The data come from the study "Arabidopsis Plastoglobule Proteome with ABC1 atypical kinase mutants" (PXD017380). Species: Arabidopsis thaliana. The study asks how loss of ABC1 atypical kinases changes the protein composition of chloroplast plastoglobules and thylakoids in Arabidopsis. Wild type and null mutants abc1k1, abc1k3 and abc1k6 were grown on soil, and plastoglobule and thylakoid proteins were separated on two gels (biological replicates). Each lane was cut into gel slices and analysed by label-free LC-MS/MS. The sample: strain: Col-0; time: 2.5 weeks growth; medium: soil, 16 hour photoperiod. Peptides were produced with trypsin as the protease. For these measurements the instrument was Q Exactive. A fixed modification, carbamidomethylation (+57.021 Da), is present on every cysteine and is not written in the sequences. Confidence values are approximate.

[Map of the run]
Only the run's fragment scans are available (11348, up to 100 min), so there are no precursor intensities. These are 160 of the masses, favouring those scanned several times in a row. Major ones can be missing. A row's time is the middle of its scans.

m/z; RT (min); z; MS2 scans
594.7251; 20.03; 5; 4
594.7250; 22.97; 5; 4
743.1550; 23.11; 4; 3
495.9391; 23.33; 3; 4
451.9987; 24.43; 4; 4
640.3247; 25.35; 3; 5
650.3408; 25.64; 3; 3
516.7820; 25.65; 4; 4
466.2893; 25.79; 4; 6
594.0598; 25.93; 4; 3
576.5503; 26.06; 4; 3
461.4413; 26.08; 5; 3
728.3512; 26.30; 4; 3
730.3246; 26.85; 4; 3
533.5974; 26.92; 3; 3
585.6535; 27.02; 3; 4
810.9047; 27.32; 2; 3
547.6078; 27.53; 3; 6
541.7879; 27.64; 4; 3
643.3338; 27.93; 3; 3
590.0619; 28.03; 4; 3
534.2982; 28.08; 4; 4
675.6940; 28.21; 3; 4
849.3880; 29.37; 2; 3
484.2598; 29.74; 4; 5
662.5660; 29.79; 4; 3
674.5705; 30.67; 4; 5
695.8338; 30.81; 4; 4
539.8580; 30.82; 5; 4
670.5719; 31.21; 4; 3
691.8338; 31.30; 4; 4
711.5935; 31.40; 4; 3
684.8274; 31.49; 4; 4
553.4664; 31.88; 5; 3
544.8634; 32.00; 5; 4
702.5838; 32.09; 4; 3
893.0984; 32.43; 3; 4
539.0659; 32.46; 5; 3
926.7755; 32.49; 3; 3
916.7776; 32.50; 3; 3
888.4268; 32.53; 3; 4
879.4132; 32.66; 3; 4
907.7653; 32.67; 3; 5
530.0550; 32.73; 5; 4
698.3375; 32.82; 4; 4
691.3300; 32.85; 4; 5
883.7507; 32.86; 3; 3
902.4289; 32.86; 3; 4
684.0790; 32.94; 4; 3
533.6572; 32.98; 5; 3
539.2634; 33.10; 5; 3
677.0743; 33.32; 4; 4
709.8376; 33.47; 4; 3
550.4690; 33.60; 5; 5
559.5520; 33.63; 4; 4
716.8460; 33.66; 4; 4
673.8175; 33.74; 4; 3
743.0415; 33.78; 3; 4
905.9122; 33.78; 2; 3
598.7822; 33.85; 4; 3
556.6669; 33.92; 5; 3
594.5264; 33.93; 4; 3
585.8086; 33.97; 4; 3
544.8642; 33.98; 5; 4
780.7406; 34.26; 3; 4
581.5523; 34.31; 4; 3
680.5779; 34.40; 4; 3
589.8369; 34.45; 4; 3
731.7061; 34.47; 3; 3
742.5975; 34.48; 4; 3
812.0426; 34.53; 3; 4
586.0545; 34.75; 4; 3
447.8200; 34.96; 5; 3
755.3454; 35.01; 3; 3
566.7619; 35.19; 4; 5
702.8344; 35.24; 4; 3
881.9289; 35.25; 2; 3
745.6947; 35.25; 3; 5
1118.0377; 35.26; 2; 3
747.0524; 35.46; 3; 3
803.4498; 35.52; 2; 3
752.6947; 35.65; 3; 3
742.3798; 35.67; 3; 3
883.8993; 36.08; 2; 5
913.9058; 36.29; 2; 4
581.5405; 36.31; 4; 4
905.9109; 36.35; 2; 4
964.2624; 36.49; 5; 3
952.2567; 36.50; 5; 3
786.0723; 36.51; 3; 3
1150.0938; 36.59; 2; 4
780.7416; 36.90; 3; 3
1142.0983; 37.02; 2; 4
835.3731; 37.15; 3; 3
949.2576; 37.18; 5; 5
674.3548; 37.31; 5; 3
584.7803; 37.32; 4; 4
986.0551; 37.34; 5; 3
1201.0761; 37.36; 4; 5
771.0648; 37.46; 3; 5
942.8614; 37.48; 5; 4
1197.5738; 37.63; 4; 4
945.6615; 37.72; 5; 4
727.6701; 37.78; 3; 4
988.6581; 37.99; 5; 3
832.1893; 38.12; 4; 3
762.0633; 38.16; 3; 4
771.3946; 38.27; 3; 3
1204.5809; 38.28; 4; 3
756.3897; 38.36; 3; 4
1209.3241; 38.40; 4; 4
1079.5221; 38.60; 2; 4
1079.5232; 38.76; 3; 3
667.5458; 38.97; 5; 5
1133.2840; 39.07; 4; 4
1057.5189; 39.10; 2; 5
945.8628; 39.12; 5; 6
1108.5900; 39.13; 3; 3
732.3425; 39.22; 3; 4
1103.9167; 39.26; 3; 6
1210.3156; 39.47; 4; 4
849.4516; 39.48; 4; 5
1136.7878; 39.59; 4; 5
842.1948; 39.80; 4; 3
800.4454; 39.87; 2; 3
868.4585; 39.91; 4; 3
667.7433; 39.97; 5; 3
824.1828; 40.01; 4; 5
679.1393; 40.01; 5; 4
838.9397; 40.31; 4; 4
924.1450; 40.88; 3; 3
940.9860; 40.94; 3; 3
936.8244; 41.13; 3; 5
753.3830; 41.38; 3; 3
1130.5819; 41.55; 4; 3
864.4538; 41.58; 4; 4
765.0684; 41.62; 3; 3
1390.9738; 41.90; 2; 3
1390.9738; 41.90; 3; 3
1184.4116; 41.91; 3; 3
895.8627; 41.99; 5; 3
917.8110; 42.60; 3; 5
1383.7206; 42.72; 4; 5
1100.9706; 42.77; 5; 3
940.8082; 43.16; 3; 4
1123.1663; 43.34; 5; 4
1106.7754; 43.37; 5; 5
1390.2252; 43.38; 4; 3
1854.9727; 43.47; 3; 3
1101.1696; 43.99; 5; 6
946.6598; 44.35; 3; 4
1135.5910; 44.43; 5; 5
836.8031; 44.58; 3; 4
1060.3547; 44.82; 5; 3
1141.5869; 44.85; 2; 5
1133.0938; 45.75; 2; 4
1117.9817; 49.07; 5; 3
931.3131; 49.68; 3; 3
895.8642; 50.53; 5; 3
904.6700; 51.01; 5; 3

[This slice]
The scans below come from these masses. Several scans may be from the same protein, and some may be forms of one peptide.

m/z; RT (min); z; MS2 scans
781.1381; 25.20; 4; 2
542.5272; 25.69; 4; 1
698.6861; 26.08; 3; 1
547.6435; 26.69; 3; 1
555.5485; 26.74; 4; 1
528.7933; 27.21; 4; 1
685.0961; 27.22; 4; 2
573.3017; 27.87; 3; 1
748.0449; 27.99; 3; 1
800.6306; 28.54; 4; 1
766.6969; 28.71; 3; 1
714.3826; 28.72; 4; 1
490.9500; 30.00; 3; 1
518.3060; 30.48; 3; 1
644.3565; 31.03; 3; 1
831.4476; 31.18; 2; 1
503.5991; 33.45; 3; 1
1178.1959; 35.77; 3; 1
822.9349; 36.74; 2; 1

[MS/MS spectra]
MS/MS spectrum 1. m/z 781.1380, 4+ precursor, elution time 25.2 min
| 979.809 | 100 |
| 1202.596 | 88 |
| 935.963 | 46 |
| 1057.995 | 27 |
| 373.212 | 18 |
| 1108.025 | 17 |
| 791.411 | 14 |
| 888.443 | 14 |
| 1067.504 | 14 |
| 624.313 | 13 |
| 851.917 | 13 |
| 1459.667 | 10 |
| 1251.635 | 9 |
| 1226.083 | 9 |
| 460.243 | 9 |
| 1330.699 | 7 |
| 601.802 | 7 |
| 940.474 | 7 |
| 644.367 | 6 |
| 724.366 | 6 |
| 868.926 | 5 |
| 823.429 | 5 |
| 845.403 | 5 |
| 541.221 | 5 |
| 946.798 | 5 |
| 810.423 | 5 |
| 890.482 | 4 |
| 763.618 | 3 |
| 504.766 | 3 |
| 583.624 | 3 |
Candidate peptides:
1. AITEEKHVVDEPANEEKPSESSAALSPEK	strong
Peak annotations:
y3 373.212
y4 460.243
y6 644.367
y12 1202.596
y12 2+ 601.802
y13 1330.699
y16 2+ 851.917
y18 2+ 935.963
y18 3+ 624.313
y20 2+ 1057.995
y27 3+ 979.809
b11 1251.635
b7-H2O 791.411
b8-H2O 890.482
b20-H2O 2+ 1108.025

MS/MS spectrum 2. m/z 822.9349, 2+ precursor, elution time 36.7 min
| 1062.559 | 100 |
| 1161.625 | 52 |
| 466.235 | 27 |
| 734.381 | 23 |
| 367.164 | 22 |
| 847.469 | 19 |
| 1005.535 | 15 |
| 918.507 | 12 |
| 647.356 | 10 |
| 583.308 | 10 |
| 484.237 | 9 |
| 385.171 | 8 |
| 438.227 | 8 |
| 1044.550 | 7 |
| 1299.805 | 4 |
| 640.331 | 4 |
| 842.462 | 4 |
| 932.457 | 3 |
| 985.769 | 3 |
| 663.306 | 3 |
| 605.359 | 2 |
Candidate peptides:
1. (-17.03)-QSVSVVGSAISGNTISR	very strong
Peak annotations:
y6 647.356
y7 734.381
y8 847.469
y9 918.507
y10 1005.535
y11 1062.559
y12 1161.625
b4 385.171
b5 484.237
b6 583.308
b7 640.331
y11-H2O 1044.550
b4-H2O 367.164
b5-H2O 466.235

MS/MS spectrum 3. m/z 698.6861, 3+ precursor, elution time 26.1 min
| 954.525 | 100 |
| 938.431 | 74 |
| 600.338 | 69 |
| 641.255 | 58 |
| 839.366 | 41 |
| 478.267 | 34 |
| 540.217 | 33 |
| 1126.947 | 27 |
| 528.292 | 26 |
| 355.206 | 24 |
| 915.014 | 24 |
Candidate peptides:
1. (+42.01)-ASDSHTPTVTTPEKPLENK	strong
Peak annotations:
y5 600.338
y8 954.525
y9 2+ 528.292
b6 641.255
b8 839.366
b9 938.431

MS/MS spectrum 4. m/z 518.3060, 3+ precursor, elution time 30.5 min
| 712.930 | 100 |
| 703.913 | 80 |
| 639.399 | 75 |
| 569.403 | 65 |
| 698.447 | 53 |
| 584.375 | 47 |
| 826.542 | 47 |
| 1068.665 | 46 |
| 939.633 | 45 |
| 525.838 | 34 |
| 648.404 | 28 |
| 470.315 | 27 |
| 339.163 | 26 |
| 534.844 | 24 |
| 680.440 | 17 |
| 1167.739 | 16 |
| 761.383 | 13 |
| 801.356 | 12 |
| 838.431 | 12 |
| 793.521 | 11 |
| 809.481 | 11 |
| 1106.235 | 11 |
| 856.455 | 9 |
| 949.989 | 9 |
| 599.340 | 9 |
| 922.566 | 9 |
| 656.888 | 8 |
Candidate peptides:
1. GAEQVELKEPILVK	very strong
Peak annotations:
y5 569.403
y6 698.447
y7 826.542
y8 939.633
y8 2+ 470.315
y9 1068.665
y9 2+ 534.844
y10 1167.739
y10 2+ 584.375
y11 2+ 648.404
y12 2+ 712.930
y6-H2O 680.440
y9-H2O 2+ 525.838
y11-H2O 2+ 639.399
y12-H2O 2+ 703.913
b8-NH3 838.431

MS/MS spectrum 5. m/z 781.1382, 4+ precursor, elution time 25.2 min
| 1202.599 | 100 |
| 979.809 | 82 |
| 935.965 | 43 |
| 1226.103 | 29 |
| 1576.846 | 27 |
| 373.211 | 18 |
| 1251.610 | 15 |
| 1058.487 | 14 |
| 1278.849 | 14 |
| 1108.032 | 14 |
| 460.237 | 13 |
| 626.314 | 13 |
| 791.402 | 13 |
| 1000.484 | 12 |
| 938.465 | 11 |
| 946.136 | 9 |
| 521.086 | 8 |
Same precursor as scan 1 and at about the same time. Recurring here: that scan's b11, y3, y4, y12, y18 2+ and y27 3+.
Candidate peptides:
1. AITEEKHVVDEPANEEKPSESSAALSPEK	strong
Peak annotations:
y3 373.211
y4 460.237
y12 1202.599
y18 2+ 935.965
y19 2+ 1000.484
y26 3+ 946.136
y27 3+ 979.809
b11 1251.610
b11 2+ 626.314
b7-H2O 791.402
b20-H2O 2+ 1108.032

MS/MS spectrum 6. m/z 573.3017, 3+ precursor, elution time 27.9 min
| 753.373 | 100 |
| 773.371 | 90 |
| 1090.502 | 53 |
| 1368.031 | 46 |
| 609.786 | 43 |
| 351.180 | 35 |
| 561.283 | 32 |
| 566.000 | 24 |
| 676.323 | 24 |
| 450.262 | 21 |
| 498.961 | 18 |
Candidate peptides:
1. LVSSIKESTPDLDDAK	strong
Peak annotations:
y5 561.283
y6 676.323
y7 773.371
y10 1090.502
y11 2+ 609.786
y14 2+ 753.373

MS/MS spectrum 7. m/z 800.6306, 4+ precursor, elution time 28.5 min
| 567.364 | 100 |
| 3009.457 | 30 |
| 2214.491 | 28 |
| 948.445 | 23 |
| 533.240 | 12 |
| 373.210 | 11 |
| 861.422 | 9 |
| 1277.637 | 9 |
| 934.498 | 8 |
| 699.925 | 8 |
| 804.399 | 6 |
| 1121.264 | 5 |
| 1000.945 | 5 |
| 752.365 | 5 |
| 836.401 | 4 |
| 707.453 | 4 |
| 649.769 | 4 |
Candidate peptides:
1. AITEEKYVVDEPSKDETTSESGSALCPEK	strong
Peak annotations:
y3 373.210
y4 533.240
y7 804.399
y8 861.422
y9 948.445
b8 934.498
b11 1277.637

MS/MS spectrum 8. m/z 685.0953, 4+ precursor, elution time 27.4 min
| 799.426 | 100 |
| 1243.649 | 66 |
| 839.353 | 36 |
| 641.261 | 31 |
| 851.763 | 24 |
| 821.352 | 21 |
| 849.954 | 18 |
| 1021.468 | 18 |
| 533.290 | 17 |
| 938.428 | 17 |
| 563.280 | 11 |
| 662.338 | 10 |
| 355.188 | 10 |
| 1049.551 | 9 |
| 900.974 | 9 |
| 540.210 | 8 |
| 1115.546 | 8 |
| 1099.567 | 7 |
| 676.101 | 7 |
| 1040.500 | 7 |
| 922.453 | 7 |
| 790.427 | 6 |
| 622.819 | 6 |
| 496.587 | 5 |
Relative to scan 3, this peptide measures about 643.32 Da heavier. The peaks in common include scan 3's b6, b8 and b9. Moved by the same mass, divided by the ion's charge: scan 3's y5 to 1243.649 (y11 here), y9 2+ to 849.954 (y15 2+ here).
Candidate peptides:
1. (+42.01)-ASDSHTPTVTTPEKPLENKVSEEAK	strong
Peak annotations:
y6 662.338
y7 790.427
y11 1243.649
y14 2+ 799.426
y14 3+ 533.290
y15 2+ 849.954
y20 2+ 1099.567
b5 540.210
b6 641.261
b8 839.353
b9 938.428
b8-H2O 821.352
b10-H2O 1021.468

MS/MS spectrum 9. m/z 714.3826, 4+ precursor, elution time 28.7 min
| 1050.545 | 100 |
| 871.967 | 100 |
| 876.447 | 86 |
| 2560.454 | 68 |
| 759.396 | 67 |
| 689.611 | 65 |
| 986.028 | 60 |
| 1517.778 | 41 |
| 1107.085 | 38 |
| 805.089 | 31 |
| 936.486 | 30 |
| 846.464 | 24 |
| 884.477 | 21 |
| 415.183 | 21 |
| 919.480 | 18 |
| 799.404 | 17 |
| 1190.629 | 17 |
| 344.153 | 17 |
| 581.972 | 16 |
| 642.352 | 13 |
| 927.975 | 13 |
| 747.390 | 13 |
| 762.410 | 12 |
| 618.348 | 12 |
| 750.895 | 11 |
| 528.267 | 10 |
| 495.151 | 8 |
Candidate peptides:
1. VKDVEALEVEPKPETSEKVETQLEK	very strong
Peak annotations:
y5 618.348
y6 747.390
y7 846.464
y10 1190.629
y13 1517.778
y13 2+ 759.396
y15 2+ 871.967
y16 2+ 936.486
y17 2+ 986.028
y18 2+ 1050.545
y19 2+ 1107.085
y21 3+ 805.089
y24 4+ 689.611
b6 642.352
b8 884.477
b16 2+ 876.447
y16-NH3 2+ 927.975
internal DVEA 415.183

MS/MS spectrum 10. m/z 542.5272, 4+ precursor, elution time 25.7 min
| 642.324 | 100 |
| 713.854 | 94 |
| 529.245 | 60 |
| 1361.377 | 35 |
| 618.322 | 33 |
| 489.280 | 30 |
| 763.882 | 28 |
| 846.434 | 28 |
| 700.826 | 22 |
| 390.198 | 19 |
Candidate peptides:
1. QREDLVGEKEHDLEVQSR	strong
Peak annotations:
y4 489.280
y5 618.322
y7 846.434
y12 2+ 713.854
b4 529.245
b5 642.324

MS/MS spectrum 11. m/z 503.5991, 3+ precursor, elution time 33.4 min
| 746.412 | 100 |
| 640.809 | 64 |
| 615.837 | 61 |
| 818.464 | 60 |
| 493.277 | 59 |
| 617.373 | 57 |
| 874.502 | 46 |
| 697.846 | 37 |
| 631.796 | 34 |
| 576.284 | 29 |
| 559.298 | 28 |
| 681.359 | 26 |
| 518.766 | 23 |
Candidate peptides:
1. FMLDQKELELSR	very strong
Peak annotations:
y5 617.373
y6 746.412
y7 874.502
y9 2+ 559.298
y10 2+ 615.837
y11 2+ 681.359
y8-NH3 2+ 493.277

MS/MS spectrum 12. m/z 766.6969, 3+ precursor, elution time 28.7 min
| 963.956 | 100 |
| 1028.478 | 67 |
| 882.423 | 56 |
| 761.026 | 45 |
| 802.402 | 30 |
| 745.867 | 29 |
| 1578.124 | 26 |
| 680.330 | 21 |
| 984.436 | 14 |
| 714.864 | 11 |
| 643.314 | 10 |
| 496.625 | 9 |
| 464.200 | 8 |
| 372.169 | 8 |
Candidate peptides:
1. ELEYCIENKREELENSSR	strong
Peak annotations:
y12 2+ 745.867
y13 2+ 802.402
y14 2+ 882.423
y15 2+ 963.956
y16 2+ 1028.478
precursor-NH3 3+ 761.026

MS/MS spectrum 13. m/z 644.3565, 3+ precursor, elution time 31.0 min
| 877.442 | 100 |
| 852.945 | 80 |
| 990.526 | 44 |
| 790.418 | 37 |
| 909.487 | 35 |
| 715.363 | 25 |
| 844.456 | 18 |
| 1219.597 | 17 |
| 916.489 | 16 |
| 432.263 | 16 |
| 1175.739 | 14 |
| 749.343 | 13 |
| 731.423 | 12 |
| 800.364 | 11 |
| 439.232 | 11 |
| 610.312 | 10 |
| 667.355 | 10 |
Candidate peptides:
1. LLEDKLTQLSGSVDREK	strong
Peak annotations:
y3 432.263
y8 877.442
y9 990.526
y15 2+ 852.945
y16 2+ 909.487

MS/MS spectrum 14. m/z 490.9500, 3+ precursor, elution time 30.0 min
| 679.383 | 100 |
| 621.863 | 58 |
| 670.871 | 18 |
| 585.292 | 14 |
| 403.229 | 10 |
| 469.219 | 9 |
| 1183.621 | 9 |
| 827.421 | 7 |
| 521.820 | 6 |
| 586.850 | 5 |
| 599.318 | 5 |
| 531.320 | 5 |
Candidate peptides:
1. LDAERLEIKLDR	very strong
Peak annotations:
y3 403.229
y4 531.320
y8 2+ 521.820
y10 2+ 621.863
y11 2+ 679.383
b5 585.292
b7 827.421
y11-NH3 2+ 670.871

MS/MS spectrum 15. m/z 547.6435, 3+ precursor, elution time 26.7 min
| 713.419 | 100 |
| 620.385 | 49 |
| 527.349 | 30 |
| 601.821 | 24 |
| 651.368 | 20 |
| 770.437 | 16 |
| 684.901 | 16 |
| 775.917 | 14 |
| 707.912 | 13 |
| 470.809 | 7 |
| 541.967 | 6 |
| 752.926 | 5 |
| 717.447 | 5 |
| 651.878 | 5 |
Candidate peptides:
1. TNGEADITKPLLGRR	strong
Peak annotations:
y8 2+ 470.809
y9 2+ 527.349
y11 2+ 620.385
y12 2+ 684.901
y13 2+ 713.419
y14 2+ 770.437
precursor-NH3 3+ 541.967

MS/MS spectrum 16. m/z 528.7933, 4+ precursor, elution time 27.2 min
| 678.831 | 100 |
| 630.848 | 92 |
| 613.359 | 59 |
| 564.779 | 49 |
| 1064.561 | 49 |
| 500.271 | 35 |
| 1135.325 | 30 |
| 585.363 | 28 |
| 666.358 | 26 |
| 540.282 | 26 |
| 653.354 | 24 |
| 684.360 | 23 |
Candidate peptides:
1. KEEILPAAPVTTETKVEEK	strong
Peak annotations:
y9 1064.561
y11 2+ 630.848
y12 2+ 666.358
b4 500.271
b5 613.359
a5 585.363

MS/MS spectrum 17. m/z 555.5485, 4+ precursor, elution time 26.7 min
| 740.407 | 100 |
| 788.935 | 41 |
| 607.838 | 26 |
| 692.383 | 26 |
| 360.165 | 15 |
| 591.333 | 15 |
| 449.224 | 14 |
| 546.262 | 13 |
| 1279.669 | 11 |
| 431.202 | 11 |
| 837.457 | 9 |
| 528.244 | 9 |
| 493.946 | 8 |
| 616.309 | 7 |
Candidate peptides:
1. EFTAPPPPPAPVKEEKVEEK	weak
Peak annotations:
y10 2+ 607.838
y13 2+ 740.407
y13 3+ 493.946
y14 2+ 788.935
y15 2+ 837.457
b5 546.262
b5-H2O 528.244

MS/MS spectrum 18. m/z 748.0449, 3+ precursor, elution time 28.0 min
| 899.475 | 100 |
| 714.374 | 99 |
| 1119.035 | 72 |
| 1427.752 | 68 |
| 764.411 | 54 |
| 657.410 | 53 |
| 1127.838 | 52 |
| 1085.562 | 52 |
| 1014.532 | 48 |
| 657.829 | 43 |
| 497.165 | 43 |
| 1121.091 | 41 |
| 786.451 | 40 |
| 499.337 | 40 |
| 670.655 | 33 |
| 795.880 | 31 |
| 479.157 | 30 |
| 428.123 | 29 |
Candidate peptides:
1. QDNSSALVLNDANNESAPVKR	strong
Peak annotations:
y4 499.337
y6 657.410
y7 786.451
y9 1014.532
y10 1085.562
y12 2+ 657.829
y13 2+ 714.374
y17 2+ 899.475

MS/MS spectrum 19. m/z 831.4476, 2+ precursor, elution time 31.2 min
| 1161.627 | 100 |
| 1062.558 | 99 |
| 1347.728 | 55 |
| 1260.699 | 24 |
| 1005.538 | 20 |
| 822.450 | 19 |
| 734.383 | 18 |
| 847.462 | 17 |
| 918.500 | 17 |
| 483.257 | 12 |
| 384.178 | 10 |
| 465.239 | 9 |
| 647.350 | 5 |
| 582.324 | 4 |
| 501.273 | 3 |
Relative to scan 2, this peptide measures about 17.03 Da heavier. Shared peaks include scan 2's y6, y7, y8, y9, y10, y11 and y12. Moved by the same mass: scan 2's b5 to 501.273.
Candidate peptides:
1. QSVSVVGSAISGNTISR	very strong
Peak annotations:
y6 647.350
y7 734.383
y8 847.462
y9 918.500
y10 1005.538
y11 1062.558
y12 1161.627
y13 1260.699
y14 1347.728
b5 501.273
b5-H2O 483.257
b6-H2O 582.324
precursor-H2O 2+ 822.450

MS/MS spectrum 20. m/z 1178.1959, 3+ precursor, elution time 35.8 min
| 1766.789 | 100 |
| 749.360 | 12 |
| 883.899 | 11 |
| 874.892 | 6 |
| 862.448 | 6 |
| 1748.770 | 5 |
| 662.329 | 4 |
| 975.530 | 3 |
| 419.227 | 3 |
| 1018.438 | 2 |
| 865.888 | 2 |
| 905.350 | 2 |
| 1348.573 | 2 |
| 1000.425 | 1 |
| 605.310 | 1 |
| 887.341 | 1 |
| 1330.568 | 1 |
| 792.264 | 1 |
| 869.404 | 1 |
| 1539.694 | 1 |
Candidate peptides:
1. (+42.01)-MIFKEEVS(+79.97)KEDVECVETLLMMSNSKPT(+79.97)R	very weak
2. (+42.01)-MIFKEEVS(+79.97)KEDVECVETLLMMSNS(+79.97)KPTR	very weak
3. (+42.01)-MIFKEEVS(+79.97)KEDVECVETLLMMS(+79.97)NSKPTR	very weak
4. (+42.01)-MIFKEEVSKEDVECVET(+79.97)LLMMSNSKPT(+79.97)R	very weak
Peak annotations for the leading candidate:
y7 869.404
y8 1000.425
y22-NH3 2+ 1348.573
b12-H2O 1539.694
b14-H3PO4 1748.770
b14-H3PO4 2+ 874.892
precursor 2+ 1766.789

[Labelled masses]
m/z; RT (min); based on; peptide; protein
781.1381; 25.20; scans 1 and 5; AITEEKHVVDEPANEEKPSESSAALSPEK; Neurofilament protein-like protein (F4J9K9)
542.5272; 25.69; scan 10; QREDLVGEKEHDLEVQSR; CRWN4
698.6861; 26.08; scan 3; (+42.01)-ASDSHTPTVTTPEKPLENK; Neurofilament protein-like protein (F4J9K9)
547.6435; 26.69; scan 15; TNGEADITKPLLGRR; ABCC14
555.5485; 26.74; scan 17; EFTAPPPPPAPVKEEKVEEK (uncertain); PATL2, if the peptide is right
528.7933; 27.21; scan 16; KEEILPAAPVTTETKVEEK; PATL2
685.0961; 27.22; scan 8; (+42.01)-ASDSHTPTVTTPEKPLENKVSEEAK; Neurofilament protein-like protein (F4J9K9)
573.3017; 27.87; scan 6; LVSSIKESTPDLDDAK; SS2
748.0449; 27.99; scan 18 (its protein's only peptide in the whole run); QDNSSALVLNDANNESAPVKR; ARID3 (rests on one peptide)
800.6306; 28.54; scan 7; AITEEKYVVDEPSKDETTSESGSALCPEK; Neurofilament protein-like protein (F4J9K9)
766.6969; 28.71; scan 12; ELEYCIENKREELENSSR; CRWN4
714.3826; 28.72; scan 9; VKDVEALEVEPKPETSEKVETQLEK; Neurofilament protein-like protein (F4J9K9)
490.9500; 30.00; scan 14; LDAERLEIKLDR; CRWN4
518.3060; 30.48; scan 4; GAEQVELKEPILVK; Neurofilament protein-like protein (F4J9K9)
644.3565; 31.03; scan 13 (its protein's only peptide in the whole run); LLEDKLTQLSGSVDREK; MAD1 (rests on one peptide)
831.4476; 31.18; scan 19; QSVSVVGSAISGNTISR; MQK4.29
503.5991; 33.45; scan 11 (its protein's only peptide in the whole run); FMLDQKELELSR; PTST (rests on one peptide)
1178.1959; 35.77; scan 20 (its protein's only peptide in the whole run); (+42.01)-MIFKEEVS(+79.97)KEDVECVETLLMMSNSKPT(+79.97)R (only a guess); B3 domain-containing protein (A0A5S9X123), if the peptide is right (rests on one peptide)
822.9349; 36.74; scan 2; (-17.03)-QSVSVVGSAISGNTISR; MQK4.29

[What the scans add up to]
- Scans 1, 3, 4, 5, 7, 8 and 9: 6 peptides of Neurofilament protein-like protein (At3g05900, F4J9K9). These scans cover residues 2-26, 99-112, 233-257, 348-376 and 406-434 of its 673 residues.
- Scans 10, 12 and 14: 3 peptides of Protein CROWDED NUCLEI 4 (CRWN4, Q9FLH0). These scans cover residues 397-414, 627-644 and 682-693 of its 1010 residues.